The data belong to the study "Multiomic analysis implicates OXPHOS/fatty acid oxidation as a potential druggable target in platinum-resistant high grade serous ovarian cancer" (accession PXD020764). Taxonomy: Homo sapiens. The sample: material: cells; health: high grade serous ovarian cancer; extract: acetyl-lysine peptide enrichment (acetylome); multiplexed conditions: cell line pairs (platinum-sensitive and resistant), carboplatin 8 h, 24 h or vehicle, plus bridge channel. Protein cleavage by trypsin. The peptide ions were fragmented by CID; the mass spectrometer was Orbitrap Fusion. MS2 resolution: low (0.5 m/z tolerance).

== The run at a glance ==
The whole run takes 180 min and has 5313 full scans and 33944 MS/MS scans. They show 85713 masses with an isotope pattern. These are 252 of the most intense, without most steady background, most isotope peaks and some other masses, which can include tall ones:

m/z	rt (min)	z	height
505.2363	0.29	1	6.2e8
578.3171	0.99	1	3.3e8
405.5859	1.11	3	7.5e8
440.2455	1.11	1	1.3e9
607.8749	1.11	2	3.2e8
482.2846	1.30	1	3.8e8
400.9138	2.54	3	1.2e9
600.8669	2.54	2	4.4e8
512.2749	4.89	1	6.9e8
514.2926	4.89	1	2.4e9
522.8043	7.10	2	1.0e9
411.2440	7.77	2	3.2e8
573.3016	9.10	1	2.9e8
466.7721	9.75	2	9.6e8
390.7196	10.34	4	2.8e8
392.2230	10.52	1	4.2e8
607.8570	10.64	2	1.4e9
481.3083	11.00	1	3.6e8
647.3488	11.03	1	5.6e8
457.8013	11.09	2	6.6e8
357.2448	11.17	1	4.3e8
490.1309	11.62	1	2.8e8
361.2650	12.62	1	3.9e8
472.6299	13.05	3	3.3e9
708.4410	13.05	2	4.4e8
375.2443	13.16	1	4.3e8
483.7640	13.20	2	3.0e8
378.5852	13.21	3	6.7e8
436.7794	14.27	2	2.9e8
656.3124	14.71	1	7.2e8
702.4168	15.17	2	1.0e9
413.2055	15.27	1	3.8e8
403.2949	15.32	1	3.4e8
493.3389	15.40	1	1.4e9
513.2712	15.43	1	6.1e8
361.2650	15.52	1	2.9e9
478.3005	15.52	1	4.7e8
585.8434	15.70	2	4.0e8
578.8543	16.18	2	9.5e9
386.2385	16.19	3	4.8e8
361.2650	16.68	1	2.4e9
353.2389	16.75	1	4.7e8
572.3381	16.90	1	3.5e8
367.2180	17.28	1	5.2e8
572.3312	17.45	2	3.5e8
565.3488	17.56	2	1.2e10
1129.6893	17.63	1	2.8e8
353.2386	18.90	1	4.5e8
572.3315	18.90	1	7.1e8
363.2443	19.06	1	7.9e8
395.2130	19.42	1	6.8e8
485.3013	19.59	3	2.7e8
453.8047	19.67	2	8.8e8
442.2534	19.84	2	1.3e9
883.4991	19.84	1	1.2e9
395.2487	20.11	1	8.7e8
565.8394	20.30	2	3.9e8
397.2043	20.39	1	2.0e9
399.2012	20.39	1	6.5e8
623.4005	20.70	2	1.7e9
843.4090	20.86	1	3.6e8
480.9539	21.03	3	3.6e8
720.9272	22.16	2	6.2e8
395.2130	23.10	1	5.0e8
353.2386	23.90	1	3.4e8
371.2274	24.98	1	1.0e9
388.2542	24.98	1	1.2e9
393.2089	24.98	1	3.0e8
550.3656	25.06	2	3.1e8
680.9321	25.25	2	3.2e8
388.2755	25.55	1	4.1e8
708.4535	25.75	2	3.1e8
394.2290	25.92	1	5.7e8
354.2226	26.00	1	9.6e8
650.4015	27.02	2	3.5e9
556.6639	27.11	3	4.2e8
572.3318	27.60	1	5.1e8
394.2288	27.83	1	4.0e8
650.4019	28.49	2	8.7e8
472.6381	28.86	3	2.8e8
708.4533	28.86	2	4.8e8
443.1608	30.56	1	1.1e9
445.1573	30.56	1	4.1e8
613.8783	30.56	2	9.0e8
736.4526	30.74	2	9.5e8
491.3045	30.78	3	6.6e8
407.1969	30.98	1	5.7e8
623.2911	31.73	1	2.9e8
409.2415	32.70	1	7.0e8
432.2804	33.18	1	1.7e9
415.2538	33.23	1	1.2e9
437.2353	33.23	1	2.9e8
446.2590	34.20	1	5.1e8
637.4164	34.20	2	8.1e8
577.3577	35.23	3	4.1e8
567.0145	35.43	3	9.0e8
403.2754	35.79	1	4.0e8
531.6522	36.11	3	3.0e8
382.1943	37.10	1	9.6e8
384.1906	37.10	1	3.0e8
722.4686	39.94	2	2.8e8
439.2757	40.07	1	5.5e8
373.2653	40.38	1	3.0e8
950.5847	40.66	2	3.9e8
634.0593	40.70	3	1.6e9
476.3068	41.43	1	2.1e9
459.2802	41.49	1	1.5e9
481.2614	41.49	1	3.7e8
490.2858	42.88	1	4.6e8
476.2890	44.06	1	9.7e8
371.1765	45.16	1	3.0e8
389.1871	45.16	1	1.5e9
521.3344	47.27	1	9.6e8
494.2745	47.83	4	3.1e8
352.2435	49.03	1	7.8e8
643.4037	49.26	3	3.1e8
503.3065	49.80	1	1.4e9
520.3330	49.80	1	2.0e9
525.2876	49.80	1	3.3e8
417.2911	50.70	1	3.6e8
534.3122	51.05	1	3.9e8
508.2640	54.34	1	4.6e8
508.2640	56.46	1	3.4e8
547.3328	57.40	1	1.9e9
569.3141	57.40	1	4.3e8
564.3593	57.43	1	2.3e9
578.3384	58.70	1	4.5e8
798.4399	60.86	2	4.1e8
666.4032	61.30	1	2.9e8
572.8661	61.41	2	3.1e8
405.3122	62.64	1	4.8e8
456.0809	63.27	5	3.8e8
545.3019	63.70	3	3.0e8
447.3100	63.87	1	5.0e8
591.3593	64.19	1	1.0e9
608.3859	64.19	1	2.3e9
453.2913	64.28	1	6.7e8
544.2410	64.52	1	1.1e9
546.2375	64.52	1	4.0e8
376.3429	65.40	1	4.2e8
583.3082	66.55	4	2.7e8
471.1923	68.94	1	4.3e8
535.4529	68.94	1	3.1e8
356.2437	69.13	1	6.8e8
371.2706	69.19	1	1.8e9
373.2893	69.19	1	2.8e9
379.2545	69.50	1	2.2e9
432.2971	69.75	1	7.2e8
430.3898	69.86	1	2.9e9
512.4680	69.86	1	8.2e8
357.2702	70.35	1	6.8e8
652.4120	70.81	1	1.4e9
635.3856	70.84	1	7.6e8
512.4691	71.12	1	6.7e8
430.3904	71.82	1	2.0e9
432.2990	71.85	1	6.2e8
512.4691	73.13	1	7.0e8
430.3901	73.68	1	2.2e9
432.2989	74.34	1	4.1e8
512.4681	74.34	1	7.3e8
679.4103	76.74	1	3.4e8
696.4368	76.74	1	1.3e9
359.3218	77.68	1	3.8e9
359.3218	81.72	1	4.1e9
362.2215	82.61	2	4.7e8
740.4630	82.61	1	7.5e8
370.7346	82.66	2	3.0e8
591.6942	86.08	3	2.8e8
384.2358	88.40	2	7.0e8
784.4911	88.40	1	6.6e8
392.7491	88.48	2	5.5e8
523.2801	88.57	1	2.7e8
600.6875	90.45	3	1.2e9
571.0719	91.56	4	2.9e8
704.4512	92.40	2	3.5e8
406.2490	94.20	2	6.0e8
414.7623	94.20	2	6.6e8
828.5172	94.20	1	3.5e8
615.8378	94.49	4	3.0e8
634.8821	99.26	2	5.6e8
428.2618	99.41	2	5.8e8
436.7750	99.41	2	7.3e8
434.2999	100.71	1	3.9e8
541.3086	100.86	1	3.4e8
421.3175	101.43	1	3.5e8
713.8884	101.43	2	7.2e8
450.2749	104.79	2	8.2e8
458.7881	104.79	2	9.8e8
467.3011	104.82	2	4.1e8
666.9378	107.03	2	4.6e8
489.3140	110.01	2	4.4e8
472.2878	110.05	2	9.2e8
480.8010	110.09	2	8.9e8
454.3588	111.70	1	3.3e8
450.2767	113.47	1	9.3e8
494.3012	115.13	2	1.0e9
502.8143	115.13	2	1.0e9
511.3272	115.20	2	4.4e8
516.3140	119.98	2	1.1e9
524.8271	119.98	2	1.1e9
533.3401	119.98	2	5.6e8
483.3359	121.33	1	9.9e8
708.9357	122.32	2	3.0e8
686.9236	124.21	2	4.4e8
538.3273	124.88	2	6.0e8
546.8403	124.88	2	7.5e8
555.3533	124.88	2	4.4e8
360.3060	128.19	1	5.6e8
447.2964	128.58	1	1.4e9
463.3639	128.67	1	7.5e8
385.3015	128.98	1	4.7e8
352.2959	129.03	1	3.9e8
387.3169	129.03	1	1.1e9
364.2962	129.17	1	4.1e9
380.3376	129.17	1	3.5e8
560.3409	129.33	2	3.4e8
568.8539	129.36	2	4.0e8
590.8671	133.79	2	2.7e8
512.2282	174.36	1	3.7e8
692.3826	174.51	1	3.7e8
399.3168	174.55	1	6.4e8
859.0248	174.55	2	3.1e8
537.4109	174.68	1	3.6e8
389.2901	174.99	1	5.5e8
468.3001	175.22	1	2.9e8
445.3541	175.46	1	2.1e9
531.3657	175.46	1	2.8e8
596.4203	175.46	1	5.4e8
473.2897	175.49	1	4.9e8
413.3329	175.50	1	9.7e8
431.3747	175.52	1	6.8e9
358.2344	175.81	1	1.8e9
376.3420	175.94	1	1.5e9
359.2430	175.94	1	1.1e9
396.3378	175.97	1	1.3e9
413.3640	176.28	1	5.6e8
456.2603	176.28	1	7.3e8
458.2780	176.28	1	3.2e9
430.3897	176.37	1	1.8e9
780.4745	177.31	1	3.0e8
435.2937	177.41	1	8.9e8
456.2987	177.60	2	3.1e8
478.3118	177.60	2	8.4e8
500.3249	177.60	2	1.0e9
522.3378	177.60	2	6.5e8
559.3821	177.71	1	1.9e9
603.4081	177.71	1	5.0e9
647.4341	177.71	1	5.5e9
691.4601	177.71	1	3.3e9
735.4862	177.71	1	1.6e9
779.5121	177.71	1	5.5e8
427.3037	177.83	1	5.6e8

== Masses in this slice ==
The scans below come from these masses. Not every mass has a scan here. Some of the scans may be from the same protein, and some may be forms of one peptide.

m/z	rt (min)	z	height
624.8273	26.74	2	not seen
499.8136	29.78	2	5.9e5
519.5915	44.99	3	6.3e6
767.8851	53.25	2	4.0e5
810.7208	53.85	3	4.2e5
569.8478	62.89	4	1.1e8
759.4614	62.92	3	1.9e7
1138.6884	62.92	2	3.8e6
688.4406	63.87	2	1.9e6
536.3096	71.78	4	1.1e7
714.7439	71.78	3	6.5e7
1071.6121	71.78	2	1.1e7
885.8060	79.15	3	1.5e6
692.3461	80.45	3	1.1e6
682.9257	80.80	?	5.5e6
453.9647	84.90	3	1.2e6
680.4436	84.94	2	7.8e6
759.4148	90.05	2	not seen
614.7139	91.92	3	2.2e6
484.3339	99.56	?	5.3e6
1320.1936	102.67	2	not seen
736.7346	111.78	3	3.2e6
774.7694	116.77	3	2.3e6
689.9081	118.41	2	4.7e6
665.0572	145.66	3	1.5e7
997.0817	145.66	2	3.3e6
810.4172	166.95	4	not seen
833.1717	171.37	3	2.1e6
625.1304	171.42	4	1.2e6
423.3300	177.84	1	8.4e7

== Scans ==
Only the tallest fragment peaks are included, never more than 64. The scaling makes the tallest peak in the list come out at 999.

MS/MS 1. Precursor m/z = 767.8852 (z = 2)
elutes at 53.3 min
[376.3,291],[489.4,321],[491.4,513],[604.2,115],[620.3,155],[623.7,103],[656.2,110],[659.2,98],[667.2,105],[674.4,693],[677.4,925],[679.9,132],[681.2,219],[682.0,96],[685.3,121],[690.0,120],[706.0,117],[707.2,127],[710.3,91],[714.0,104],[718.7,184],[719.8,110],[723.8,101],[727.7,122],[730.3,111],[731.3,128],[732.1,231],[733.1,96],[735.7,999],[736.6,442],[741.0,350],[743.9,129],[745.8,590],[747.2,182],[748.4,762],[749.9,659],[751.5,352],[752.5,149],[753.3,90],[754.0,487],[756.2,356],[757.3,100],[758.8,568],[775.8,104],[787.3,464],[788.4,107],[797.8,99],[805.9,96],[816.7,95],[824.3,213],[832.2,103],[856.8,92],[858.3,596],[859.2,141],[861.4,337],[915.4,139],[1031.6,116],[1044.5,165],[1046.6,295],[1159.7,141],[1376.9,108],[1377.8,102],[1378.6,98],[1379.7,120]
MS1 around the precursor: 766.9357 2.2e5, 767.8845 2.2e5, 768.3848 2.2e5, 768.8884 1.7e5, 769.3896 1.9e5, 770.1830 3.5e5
Suggested sequence: (ac)-MDSQK(ac)LAGEDK(tmt)
Conf.: 99%
Fragment assignments: 376.3 (y1 or b3), 491.4 (y2), 620.3 (y3), 656.2 (b5-H2O), 674.4 (b5), 677.4 (y4), 731.3 (y5-NH3), 748.4 (y5), 758.8 (precursor-H2O^2), 787.3 (b6), 788.4 (b6 M+1), 858.3 (b7), 859.2 (b7 M+1), 861.4 (y6), 915.4 (b8), 1031.6 (y7), 1044.5 (b9), 1159.7 (y8 or b10)

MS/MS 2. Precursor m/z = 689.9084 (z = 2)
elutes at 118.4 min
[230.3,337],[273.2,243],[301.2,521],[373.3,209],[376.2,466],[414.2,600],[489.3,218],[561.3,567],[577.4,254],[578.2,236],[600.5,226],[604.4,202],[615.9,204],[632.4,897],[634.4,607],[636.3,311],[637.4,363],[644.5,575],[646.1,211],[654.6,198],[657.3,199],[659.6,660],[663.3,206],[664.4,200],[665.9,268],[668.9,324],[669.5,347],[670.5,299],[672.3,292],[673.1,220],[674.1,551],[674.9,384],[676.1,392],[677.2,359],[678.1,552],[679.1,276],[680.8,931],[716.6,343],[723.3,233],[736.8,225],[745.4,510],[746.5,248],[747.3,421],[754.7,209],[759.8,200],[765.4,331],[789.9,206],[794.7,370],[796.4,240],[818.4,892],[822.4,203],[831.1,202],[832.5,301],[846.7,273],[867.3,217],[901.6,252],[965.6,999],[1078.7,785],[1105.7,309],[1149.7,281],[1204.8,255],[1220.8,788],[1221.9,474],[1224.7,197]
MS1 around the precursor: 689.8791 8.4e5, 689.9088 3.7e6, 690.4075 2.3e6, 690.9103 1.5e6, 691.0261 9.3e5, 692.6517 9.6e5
Suggested sequence: (tmt)-ALFAISC(cam)LVR
Conf.: 99%
Fragment assignments: 273.2 (a1), 301.2 (b1), 414.2 (b2), 561.3 (b3), 604.4 (a4), 632.4 (b4), 634.4 (y5), 680.8 (precursor-H2O^2), 745.4 (b5), 746.5 (b5 M+1), 747.3 (y6), 818.4 (y7), 832.5 (b6), 965.6 (y8), 1078.7 (y9), 1105.7 (b8), 1204.8 (b9)

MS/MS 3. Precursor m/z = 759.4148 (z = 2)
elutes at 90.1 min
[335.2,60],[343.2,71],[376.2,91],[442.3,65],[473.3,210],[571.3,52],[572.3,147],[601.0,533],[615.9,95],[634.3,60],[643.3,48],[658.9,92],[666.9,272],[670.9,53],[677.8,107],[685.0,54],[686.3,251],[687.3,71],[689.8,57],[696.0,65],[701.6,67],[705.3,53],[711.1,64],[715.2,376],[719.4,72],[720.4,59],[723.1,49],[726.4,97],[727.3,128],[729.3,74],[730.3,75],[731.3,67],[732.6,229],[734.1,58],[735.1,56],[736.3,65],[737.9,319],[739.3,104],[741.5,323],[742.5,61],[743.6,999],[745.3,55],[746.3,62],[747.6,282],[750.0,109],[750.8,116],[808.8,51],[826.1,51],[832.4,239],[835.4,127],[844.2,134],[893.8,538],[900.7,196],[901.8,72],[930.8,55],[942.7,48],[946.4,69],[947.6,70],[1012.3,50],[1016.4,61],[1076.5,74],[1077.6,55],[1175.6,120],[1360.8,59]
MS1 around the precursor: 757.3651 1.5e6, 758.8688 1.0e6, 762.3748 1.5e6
Suggested sequence: (tmt)-LVEDMENK(ac)IR
Conf.: 90%
Fragment assignments: 343.2 (b1), 442.3 (b2), 571.3 (b3), 572.3 (y4), 615.9 (b8^2), 686.3 (b4), 687.3 (b4 M+1), 832.4 (y6), 946.4 (b6), 947.6 (y7), 1076.5 (y8), 1077.6 (y8 M+1), 1175.6 (y9)

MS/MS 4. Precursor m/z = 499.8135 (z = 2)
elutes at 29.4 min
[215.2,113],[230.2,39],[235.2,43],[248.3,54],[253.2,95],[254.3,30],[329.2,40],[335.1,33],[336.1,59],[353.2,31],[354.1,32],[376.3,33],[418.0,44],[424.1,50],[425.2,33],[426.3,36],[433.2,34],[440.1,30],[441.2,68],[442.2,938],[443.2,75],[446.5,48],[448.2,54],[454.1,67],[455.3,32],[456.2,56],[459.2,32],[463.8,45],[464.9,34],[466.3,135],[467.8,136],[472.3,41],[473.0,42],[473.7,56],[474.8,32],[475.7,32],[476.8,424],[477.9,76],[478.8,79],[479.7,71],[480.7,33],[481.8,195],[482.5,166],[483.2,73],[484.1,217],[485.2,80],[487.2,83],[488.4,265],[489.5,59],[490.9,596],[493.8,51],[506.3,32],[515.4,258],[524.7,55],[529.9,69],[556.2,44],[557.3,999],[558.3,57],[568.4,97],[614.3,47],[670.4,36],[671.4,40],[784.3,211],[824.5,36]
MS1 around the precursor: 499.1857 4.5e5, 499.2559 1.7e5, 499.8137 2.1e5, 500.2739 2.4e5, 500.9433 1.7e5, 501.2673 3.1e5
Suggested sequence: none found

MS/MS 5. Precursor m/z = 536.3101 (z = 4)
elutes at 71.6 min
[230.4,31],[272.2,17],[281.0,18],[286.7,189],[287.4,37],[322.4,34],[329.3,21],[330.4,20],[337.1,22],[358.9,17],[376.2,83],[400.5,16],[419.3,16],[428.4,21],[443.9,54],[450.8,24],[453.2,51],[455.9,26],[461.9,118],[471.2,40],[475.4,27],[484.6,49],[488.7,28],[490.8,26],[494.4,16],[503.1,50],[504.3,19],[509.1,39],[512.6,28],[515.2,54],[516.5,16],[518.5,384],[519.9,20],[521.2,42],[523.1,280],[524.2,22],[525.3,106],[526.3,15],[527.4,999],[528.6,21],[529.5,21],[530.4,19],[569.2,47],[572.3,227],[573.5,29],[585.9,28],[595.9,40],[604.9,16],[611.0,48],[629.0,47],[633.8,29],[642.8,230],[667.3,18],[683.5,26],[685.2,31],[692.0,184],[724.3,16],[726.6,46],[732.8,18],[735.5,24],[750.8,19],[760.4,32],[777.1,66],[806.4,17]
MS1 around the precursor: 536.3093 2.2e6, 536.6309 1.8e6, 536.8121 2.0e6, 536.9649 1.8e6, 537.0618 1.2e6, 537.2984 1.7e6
Suggested sequence: (tmt)-DGLQNEK(ac)NIVSTPVK(tmt)
Conf.: 99%
Fragment assignments: 286.7 (y3^2), 376.2 (y1), 475.4 (y2), 515.2 (b3), 572.3 (y3), 573.5 (y3 M+1), 585.9 (b8^2), 629.0 (y9^2), 642.8 (b9^2), 692.0 (b10^2), 735.5 (b11^2), 760.4 (y5)

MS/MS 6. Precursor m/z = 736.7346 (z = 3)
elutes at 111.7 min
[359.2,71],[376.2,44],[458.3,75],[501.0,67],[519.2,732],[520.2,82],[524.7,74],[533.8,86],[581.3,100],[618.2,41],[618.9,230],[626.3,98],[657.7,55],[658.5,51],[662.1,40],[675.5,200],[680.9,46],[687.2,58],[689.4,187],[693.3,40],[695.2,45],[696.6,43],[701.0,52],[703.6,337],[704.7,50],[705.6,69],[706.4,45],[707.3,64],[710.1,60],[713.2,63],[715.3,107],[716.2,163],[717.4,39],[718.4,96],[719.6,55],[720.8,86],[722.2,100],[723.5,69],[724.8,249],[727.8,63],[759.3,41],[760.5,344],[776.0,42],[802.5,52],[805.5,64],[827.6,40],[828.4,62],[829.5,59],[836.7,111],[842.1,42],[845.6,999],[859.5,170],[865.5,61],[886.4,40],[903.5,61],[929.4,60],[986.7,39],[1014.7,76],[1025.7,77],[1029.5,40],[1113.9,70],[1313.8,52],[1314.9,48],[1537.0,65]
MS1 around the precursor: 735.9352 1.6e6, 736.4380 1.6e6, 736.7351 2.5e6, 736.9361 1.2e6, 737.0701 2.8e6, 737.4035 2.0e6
Suggested sequence: (tmt)-VEPAPAANSLGLGLK(ac)PGQSM
Conf.: 99%
Fragment assignments: 458.3 (b2), 519.2 (y5), 520.2 (y5 M+1), 533.8 (b9^2), 581.3 (b10-H2O^2), 618.9 (b11^2), 626.3 (b4), 675.5 (b12^2), 689.4 (y6), 703.6 (b13^2), 760.5 (b14^2), 802.5 (y7), 827.6 (y17^2), 836.7 (b15-H2O^2), 845.6 (b15^2), 859.5 (y8), 865.5 (b7), 986.7 (b18^2), 1029.5 (y10)

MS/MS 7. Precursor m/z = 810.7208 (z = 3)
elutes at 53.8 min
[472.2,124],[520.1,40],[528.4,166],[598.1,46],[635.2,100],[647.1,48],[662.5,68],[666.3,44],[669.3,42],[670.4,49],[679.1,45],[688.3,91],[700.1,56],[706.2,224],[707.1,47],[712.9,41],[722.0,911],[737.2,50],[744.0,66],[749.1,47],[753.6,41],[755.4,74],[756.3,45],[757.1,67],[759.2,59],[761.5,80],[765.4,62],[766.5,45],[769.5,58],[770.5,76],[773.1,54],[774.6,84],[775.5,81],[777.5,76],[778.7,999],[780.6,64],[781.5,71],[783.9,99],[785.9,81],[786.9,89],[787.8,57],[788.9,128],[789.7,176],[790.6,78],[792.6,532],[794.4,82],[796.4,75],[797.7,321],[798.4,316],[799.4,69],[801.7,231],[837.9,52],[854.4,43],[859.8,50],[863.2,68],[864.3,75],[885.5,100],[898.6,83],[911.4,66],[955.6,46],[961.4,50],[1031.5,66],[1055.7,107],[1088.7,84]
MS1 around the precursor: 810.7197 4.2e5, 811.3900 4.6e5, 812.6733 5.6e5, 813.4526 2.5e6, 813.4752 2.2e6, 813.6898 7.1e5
Suggested sequence: (tmt)-ELPTSQK(ac)GDDGPDIADEESR
Conf.: 99%
Fragment assignments: 472.2 (b2), 520.1 (y4), 528.4 (b7^2), 635.2 (y5), 670.4 (b4), 688.3 (y13^2 or y6-H2O), 706.2 (y6), 707.1 (y6 M+1), 885.5 (b6), 898.6 (b15^2), 1031.5 (y9), 1055.7 (b7), 1088.7 (y10)

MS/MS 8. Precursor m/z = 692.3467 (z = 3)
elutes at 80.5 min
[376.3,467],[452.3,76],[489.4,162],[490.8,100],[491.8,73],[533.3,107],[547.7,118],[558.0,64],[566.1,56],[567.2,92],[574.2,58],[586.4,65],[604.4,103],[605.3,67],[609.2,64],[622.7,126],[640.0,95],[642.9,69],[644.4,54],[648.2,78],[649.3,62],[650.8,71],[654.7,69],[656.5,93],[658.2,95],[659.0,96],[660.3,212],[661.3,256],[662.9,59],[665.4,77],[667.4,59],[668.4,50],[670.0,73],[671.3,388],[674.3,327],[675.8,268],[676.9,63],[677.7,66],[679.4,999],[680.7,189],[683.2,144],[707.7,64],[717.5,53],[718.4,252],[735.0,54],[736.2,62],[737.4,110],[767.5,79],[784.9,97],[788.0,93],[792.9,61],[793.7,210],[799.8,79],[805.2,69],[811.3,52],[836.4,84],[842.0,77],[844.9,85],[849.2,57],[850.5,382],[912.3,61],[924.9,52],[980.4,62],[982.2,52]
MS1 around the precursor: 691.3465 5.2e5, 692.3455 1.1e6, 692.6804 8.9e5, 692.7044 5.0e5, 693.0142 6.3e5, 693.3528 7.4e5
Suggested sequence: (ac)-ALC(cam)NGDSK(ac)LENAGGDLK(tmt)
Conf.: 99%
Fragment assignments: 376.3 (y1), 489.4 (y2), 586.4 (y3-H2O), 604.4 (y3), 658.2 (y10^2), 661.3 (y4), 679.4 (b12^2), 718.4 (y5), 784.9 (b15-H2O^2), 788.0 (y13^2), 793.7 (b15^2), 844.9 (y14^2), 850.5 (b16^2)

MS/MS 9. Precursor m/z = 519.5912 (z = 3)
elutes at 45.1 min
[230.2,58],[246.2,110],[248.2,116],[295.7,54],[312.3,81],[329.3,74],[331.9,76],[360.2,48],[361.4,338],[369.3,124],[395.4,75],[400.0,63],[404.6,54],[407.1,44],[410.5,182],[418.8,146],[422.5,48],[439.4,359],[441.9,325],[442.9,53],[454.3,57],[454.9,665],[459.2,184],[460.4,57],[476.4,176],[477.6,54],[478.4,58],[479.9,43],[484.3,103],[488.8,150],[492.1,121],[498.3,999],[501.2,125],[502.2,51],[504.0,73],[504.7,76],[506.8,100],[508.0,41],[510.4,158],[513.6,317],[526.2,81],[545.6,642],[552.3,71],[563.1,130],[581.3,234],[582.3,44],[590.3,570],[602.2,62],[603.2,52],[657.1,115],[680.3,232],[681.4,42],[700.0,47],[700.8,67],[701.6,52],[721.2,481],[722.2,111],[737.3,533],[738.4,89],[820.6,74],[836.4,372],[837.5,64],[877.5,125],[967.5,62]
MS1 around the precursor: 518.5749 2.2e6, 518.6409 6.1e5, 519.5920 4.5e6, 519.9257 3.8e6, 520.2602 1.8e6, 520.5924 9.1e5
Suggested sequence: (tmt)-SYTVGVMMM(ox)HR
Conf.: 95%
Fragment assignments: 312.3 (y2), 361.4 (y5^2), 369.3 (b5^2), 418.8 (b6^2), 439.4 (y7^2), 459.2 (y3), 460.4 (y3 M+1), 484.3 (b7^2), 488.8 (y8^2), 513.6 (precursor-H2O^3), 581.3 (b3), 582.3 (b3 M+1), 590.3 (y4), 680.3 (b4), 681.4 (b4 M+1), 721.2 (y5), 722.2 (y5 M+1), 737.3 (b5), 738.4 (b5 M+1), 836.4 (b6), 837.5 (b6 M+1), 967.5 (b7)

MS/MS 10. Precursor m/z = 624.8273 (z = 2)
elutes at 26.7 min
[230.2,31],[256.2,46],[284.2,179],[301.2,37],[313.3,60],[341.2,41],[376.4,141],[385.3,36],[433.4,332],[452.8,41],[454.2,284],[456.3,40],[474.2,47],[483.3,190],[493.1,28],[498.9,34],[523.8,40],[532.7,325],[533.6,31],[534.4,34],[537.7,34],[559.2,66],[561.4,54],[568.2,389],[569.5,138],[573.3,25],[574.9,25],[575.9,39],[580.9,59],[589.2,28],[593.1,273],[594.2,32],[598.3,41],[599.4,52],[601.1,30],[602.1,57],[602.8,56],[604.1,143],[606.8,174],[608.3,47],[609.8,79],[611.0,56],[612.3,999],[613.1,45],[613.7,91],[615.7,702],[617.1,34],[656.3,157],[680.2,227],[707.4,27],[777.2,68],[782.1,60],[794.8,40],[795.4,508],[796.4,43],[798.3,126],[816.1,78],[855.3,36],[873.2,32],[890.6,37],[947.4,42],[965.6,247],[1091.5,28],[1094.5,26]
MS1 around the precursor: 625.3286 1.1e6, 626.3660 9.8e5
Suggested sequence: (ac)-AAVK(ac)DSC(cam)GK(tmt)
Conf.: 99%
Fragment assignments: 256.2 (a3), 284.2 (b3), 376.4 (y1), 433.4 (y2), 454.2 (b4), 483.3 (y6^2), 532.7 (y7^2), 568.2 (y8^2), 569.5 (b5), 593.1 (y3), 594.2 (y3 M+1), 615.7 (precursor-H2O^2), 656.3 (b6), 680.2 (y4), 795.4 (y5), 796.4 (y5 M+1), 798.3 (b7-H2O), 855.3 (b8-H2O), 873.2 (b8), 947.4 (y6-H2O), 965.6 (y6)

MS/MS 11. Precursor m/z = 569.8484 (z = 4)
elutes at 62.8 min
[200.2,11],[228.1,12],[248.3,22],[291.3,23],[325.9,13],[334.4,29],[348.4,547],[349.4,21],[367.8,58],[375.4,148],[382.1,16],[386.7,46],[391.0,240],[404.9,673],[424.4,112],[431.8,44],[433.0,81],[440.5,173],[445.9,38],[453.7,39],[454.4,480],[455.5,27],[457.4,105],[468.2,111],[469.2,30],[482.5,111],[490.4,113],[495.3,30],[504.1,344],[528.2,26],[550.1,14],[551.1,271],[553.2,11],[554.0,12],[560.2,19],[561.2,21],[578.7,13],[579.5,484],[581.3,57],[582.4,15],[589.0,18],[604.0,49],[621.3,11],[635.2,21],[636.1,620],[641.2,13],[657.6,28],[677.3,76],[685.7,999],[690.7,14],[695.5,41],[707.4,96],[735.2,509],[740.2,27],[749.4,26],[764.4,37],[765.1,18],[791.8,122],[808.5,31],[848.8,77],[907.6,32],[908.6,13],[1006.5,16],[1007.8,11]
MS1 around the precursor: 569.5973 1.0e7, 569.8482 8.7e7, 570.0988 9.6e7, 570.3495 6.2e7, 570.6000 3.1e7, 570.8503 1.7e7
Suggested sequence: (tmt)-LPK(tmt)GVGFRVGGETGSK(tmt)
Conf.: 95%
Fragment assignments: 433.0 (y7^2 or b8-H2O^3), 440.5 (b2), 482.5 (y8^2), 579.5 (b7^2), 657.6 (b8^2), 707.4 (b9^2), 735.2 (b10^2), 907.6 (b14^2)

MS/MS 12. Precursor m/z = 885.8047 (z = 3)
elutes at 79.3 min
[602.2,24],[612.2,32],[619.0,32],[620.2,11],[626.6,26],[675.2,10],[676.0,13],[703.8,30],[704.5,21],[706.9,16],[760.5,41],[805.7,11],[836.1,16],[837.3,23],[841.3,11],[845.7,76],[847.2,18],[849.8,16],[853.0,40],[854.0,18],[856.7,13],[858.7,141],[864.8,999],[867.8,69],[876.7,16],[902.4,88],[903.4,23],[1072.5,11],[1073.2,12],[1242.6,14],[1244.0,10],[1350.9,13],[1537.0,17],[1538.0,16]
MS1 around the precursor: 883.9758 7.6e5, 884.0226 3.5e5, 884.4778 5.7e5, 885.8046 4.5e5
Suggested sequence: (tmt)-VEPAPAANSLGLGLK(ac)PGQSM(ox)MGSR
Conf.: 20%
Also possible: (tmt)-VEPAPAANSLGLGLK(ac)PGQSMM(ox)GSR (prob. 20%); (tmt)-VEPAPAANSLGLGLK(ac)P(ox)GQSMMGSR (prob. 15%)
Same sequence; the site is what is uncertain.
Fragment assignments for the first candidate: 619.0 (b11^2), 626.6 (b4), 703.8 (b13^2), 760.5 (b14^2), 845.7 (b15^2)

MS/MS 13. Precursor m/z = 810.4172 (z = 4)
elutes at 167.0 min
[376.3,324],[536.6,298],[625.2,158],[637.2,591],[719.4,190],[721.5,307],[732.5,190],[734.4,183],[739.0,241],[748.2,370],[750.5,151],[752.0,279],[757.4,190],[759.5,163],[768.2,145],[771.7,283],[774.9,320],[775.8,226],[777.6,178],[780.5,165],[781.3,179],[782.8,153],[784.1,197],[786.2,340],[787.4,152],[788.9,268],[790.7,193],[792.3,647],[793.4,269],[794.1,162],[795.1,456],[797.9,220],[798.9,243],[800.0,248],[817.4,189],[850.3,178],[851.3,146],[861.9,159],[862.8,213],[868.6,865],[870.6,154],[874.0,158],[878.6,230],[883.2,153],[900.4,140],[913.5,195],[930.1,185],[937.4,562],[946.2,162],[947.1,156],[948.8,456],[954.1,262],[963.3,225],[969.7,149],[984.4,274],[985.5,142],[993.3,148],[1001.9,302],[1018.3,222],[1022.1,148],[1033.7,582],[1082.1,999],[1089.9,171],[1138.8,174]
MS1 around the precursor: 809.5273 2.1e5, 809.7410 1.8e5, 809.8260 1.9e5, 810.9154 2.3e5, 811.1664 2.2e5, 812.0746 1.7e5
Suggested sequence: (tmt)-DYEPQTIC(cam)EHLQYLFALLQNSNRR via the M+1 peak
Conf.: 90%
Fragment assignments: 637.2 (b3), 721.5 (y17^3), 734.4 (b4), 748.2 (y12^2), 752.0 (b10^2), 868.6 (y14^2), 937.4 (y15^2), 954.1 (b13^2), 963.3 (b6), 1001.9 (y16^2)

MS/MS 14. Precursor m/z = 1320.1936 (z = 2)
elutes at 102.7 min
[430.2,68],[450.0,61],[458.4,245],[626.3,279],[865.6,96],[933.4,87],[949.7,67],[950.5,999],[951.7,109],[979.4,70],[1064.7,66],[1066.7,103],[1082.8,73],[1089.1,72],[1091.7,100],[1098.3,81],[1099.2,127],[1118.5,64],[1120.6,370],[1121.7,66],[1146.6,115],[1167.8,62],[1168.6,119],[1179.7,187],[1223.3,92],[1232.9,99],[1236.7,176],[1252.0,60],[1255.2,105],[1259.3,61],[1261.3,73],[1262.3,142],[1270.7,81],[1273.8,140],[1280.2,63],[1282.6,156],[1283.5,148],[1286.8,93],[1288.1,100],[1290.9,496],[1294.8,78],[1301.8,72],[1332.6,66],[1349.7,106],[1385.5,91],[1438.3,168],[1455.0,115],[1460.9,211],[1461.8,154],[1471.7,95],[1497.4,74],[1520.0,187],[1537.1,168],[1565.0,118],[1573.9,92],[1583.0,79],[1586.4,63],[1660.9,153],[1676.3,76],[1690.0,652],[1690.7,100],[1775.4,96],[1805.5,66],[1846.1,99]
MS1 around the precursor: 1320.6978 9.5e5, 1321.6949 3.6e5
Against scan 6, the neutral mass is about 431.19 Da heavier. The peaks in common include that scan's b2, b4 and b7. Moved by the same mass: that scan's y5 to 950.5 (y9 here), y6 to 1120.6 (y10 here), y8 to 1290.9 (y12 here), y10 to 1460.9 (y14 here).
Suggested sequence: (tmt)-VEPAPAANSLGLGLK(ac)PGQSMMGSR
Conf.: 99%
Fragment assignments: 430.2 (a2), 458.4 (b2), 626.3 (b4), 865.6 (b7), 933.4 (y9-NH3), 950.5 (y9), 951.7 (y9 M+1), 979.4 (b8), 1066.7 (b9), 1082.8 (y22-H2O^2), 1091.7 (y22^2), 1120.6 (y10), 1121.7 (y10 M+1), 1179.7 (b10), 1236.7 (b11), 1290.9 (y12), 1349.7 (b12), 1460.9 (y14), 1461.8 (y14 M+1), 1520.0 (b14), 1573.9 (y15), 1660.9 (y16), 1690.0 (b15), 1846.1 (y18)

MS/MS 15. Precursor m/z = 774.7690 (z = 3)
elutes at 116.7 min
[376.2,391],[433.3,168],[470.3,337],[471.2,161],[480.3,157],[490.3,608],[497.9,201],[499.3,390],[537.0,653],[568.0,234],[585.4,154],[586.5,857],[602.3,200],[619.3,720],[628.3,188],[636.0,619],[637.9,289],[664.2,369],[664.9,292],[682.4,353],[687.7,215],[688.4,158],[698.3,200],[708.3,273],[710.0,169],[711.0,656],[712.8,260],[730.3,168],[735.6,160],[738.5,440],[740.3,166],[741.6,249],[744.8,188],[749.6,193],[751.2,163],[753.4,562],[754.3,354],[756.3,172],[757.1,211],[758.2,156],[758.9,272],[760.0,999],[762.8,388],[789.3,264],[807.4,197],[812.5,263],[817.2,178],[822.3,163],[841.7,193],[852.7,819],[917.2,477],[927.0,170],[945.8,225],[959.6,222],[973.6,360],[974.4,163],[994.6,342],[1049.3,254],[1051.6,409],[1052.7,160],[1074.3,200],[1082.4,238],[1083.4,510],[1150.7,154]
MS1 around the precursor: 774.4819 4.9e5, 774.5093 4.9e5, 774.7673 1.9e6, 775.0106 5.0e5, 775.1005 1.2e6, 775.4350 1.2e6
Suggested sequence: (tmt)-AVGMHSFLVVGPQALDPVVR via the M+1 peak
Conf.: 90%
Fragment assignments: 470.3 (y4), 480.3 (b7^2), 497.9 (y9^2), 537.0 (b8^2), 585.4 (y5), 586.5 (b9^2), 636.0 (b10^2), 664.2 (b11^2), 698.3 (y6), 712.8 (b12^2), 812.5 (b6 or b14^2), 927.0 (b16^2), 959.6 (b7), 994.6 (y9), 1051.6 (y10), 1052.7 (y10 M+1), 1074.3 (b19^2), 1150.7 (y11)

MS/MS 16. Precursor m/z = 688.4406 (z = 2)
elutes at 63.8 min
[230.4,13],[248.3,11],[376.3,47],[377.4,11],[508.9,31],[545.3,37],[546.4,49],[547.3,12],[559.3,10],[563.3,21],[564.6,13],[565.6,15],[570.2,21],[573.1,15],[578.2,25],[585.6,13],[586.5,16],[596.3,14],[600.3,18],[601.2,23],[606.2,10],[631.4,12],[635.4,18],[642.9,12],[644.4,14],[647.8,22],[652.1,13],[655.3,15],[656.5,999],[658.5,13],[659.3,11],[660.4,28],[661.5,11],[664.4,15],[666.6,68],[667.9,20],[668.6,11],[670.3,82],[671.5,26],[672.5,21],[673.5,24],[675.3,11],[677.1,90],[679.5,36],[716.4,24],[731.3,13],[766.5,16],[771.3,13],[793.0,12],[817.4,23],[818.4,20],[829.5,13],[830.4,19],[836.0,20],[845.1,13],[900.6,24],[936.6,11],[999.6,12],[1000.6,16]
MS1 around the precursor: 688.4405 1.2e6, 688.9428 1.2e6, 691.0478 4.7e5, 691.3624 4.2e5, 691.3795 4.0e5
Suggested sequence: (tmt)-M(ox)VALK(ac)GIK(tmt)
Conf.: 90%
Fragment assignments: 376.3 (y1), 377.4 (y1 M+1), 546.4 (y3), 660.4 (b4), 661.5 (b4 M+1), 679.5 (precursor-H2O^2), 716.4 (y4), 900.6 (y6)

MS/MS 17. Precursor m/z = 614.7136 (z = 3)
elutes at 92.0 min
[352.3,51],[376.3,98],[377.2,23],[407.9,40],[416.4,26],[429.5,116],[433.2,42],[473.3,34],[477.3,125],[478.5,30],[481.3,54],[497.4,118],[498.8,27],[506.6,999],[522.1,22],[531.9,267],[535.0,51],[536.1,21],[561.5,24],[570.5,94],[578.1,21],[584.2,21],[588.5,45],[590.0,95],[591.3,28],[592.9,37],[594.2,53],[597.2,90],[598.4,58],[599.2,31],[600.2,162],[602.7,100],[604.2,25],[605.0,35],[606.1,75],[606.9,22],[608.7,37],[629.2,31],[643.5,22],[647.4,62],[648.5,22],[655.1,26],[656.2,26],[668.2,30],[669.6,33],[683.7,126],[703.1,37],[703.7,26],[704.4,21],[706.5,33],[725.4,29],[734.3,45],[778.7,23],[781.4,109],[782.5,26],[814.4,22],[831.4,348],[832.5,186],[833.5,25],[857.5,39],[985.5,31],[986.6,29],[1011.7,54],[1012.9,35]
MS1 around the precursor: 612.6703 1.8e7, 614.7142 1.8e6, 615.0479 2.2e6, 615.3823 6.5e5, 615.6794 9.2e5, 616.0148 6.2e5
Suggested sequence: (tmt)-FNVIQPGPIK(ac)TK(tmt)
Conf.: 99%
Fragment assignments: 376.3 (y1), 429.5 (y5^2), 477.3 (y2), 497.4 (y7-H2O^2), 506.6 (y7^2), 570.5 (y8^2), 647.4 (y3), 648.5 (y3 M+1), 683.7 (b10^2), 814.4 (b5-NH3), 831.4 (b5), 832.5 (b5 M+1), 857.5 (y5), 985.5 (b7), 1011.7 (y7)

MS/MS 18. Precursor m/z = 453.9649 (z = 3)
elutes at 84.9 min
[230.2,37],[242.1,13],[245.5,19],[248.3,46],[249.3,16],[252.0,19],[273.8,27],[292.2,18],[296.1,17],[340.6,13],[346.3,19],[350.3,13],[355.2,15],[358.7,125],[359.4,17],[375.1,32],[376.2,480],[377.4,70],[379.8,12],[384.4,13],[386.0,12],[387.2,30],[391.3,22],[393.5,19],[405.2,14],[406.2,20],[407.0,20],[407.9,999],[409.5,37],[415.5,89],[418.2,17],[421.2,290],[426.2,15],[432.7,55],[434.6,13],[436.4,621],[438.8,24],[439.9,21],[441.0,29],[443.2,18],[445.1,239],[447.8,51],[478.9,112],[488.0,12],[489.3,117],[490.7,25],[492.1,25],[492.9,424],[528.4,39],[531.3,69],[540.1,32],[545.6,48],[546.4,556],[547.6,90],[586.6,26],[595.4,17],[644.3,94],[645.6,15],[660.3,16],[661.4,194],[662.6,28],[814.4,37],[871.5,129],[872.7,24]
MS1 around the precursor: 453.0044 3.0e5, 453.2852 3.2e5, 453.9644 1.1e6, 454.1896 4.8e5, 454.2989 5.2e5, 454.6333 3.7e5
Against scan 16, this peptide measures about 15.99 Da lighter. The peaks in common include scan 16's y1 and y3. Shifted by that mass: scan 16's b4 to 644.3.
Suggested sequence: (tmt)-MVALK(ac)GIK(tmt)
Conf.: 99%
Fragment assignments: 273.8 (y3^2), 358.7 (y4^2), 376.2 (y1), 377.4 (y1 M+1), 407.9 (b5^2), 415.5 (y5^2), 436.4 (b6^2), 489.3 (y2), 492.9 (b7^2), 528.4 (y3-H2O), 531.3 (b3), 546.4 (y3), 547.6 (y3 M+1), 644.3 (b4), 814.4 (b5), 871.5 (b6), 872.7 (b6 M+1)

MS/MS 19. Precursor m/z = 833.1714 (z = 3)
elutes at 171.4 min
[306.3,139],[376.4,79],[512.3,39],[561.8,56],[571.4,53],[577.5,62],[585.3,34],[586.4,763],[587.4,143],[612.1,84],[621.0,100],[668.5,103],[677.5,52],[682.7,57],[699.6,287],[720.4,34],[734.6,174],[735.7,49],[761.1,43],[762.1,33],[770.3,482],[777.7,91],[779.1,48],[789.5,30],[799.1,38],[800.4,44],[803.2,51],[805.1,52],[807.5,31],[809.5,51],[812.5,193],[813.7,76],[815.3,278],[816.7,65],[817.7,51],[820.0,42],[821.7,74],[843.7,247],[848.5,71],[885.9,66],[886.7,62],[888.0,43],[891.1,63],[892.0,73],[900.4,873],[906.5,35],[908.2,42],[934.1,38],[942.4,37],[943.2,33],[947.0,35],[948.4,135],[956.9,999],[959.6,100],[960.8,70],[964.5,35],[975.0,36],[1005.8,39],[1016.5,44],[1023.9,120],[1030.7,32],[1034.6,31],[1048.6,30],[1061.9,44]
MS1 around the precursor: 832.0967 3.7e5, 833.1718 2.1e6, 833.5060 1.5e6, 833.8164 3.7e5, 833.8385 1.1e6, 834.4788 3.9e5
Suggested sequence: (tmt)-LMQITSLHSLNAFLLPIK(tmt)
Conf.: 99%
Fragment assignments: 376.4 (y1), 586.4 (y3), 587.4 (y3 M+1), 612.1 (b9-H2O^2), 621.0 (b9^2), 668.5 (b10-H2O^2), 677.5 (b10^2), 699.6 (y4), 734.6 (b11^2), 770.3 (b12^2), 812.5 (y5), 843.7 (b13^2), 900.4 (b14^2), 948.4 (y15^2 or b15-NH3^2), 956.9 (b15^2), 959.6 (y6), 960.8 (y6 M+1), 1016.5 (b7), 1030.7 (y7)

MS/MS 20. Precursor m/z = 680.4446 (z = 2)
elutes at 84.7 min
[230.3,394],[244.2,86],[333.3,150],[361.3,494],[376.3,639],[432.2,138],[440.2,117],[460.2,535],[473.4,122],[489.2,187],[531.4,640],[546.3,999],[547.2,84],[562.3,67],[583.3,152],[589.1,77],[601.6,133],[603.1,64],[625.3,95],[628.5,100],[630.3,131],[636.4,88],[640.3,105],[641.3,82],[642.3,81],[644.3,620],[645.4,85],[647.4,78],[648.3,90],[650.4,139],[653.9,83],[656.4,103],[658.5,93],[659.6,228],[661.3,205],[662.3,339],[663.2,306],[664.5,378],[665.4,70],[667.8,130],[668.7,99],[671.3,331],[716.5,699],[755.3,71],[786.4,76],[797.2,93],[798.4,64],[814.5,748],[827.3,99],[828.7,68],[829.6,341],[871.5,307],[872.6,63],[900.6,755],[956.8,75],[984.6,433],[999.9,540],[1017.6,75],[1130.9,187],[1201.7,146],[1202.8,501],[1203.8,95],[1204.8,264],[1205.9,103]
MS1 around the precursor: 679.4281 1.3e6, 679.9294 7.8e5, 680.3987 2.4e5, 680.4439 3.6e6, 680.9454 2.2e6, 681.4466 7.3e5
The same neutral mass as scan 18, in a different charge state and at about the same time. Recurring here: that scan's b3, b4, b5, b6, y1, y2 and y3.
Suggested sequence: (tmt)-MVALK(ac)GIK(tmt)
Conf.: 99%
Fragment assignments: 333.3 (a1), 361.3 (b1), 376.3 (y1), 432.2 (a2), 460.2 (b2), 489.2 (y2), 531.4 (b3), 546.3 (y3), 547.2 (y3 M+1), 644.3 (b4), 645.4 (b4 M+1), 671.3 (precursor-H2O^2), 716.5 (y4), 786.4 (a5), 814.5 (b5), 829.6 (y5), 871.5 (b6), 872.6 (b6 M+1), 900.6 (y6), 984.6 (b7), 999.9 (y7)

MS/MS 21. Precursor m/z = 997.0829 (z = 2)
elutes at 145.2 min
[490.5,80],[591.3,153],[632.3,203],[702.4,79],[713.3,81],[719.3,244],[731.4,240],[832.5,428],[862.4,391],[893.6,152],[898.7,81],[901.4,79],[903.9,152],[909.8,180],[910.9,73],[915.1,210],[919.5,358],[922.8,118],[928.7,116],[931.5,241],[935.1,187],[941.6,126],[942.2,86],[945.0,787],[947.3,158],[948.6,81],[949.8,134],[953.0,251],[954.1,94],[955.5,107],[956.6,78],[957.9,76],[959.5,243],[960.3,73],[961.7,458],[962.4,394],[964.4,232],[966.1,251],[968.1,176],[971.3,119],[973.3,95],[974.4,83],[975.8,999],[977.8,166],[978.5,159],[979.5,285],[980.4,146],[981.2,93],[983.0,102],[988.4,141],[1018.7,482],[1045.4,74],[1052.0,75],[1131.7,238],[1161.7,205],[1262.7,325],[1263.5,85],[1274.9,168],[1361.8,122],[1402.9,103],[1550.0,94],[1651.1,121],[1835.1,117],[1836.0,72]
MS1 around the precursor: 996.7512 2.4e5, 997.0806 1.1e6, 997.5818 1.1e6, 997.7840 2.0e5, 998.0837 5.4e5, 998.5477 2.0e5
Suggested sequence: (tmt)-LTSTVMLWLQTNK(tmt)
Conf.: 99%
Fragment assignments: 490.5 (y2), 591.3 (y3), 632.3 (b4), 702.4 (y4-NH3), 713.3 (b5-H2O), 719.3 (y4), 731.4 (b5), 832.5 (y5), 862.4 (b6), 975.8 (b7), 988.4 (precursor-H2O^2), 1018.7 (y6), 1131.7 (y7), 1161.7 (b8), 1262.7 (y8), 1263.5 (y8 M+1), 1274.9 (b9), 1361.8 (y9), 1402.9 (b10), 1550.0 (y11), 1651.1 (y12)

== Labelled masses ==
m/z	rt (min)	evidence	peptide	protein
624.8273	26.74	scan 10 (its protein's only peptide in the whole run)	(ac)-AAVK(ac)DSC(cam)GK(tmt)	VBP1 (rests on one peptide)
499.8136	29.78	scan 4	unassigned	-
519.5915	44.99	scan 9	(tmt)-SYTVGVMMM(ox)HR	SERPINH1
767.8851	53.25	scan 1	(ac)-MDSQK(ac)LAGEDK(tmt)	KMT2D
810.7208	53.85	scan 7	(tmt)-ELPTSQK(ac)GDDGPDIADEESR	KMT2D
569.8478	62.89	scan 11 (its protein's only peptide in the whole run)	(tmt)-LPK(tmt)GVGFRVGGETGSK(tmt)	PAM (rests on one peptide)
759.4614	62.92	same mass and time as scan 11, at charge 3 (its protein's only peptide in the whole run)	(tmt)-LPK(tmt)GVGFRVGGETGSK(tmt)	PAM (rests on one peptide)
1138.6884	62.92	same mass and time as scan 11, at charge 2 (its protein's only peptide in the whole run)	(tmt)-LPK(tmt)GVGFRVGGETGSK(tmt)	PAM (rests on one peptide)
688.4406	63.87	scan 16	(tmt)-M(ox)VALK(ac)GIK(tmt)	KMT2D
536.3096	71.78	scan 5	(tmt)-DGLQNEK(ac)NIVSTPVK(tmt)	HMGCL
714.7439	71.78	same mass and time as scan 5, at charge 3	(tmt)-DGLQNEK(ac)NIVSTPVK(tmt)	HMGCL
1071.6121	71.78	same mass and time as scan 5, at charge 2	(tmt)-DGLQNEK(ac)NIVSTPVK(tmt)	HMGCL
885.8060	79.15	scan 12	(tmt)-VEPAPAANSLGLGLK(ac)PGQSM(ox)MGSR (only a guess)	KMT2D, if the peptide is right
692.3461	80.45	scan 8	(ac)-ALC(cam)NGDSK(ac)LENAGGDLK(tmt)	GMPS
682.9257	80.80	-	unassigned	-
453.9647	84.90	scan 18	(tmt)-MVALK(ac)GIK(tmt)	KMT2D
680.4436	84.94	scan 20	(tmt)-MVALK(ac)GIK(tmt)	KMT2D
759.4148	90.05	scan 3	(tmt)-LVEDMENK(ac)IR	CAPZB
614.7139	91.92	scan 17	(tmt)-FNVIQPGPIK(ac)TK(tmt)	DECR1
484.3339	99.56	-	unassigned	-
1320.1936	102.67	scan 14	(tmt)-VEPAPAANSLGLGLK(ac)PGQSMMGSR	KMT2D
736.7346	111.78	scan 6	(tmt)-VEPAPAANSLGLGLK(ac)PGQSM	KMT2D
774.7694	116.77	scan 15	(tmt)-AVGMHSFLVVGPQALDPVVR via the M+1 peak	HDHD3
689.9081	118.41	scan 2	(tmt)-ALFAISC(cam)LVR	HSPBP1
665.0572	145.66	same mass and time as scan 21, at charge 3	(tmt)-LTSTVMLWLQTNK(tmt)	CAPZB
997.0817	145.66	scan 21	(tmt)-LTSTVMLWLQTNK(tmt)	CAPZB
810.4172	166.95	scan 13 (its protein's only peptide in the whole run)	(tmt)-DYEPQTIC(cam)EHLQYLFALLQNSNRR via the M+1 peak	USP48 (rests on one peptide)
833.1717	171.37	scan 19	(tmt)-LMQITSLHSLNAFLLPIK(tmt)	GMPS
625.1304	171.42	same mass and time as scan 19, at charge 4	(tmt)-LMQITSLHSLNAFLLPIK(tmt)	GMPS
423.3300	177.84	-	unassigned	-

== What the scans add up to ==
- Scans 1, 6, 7, 14, 16, 18 and 20: 5 peptides of Histone-lysine N-methyltransferase 2D (KMT2D, O14686). These scans cover residues 1-11, 1816-1835, 3141-3164 and 3429-3436 of its 5537 residues. Scan 12 may belong here too.
- Scans 3 and 21: 2 peptides of F-actin-capping protein subunit beta (CAPZB, P47756). These scans cover residues 169-181 and 216-225 of its 272 residues.
- Scans 8 and 19: 2 peptides of GMP synthase [glutamine-hydrolyzing] (GMPS, P49915). These scans cover residues 2-18 and 498-515 of its 693 residues.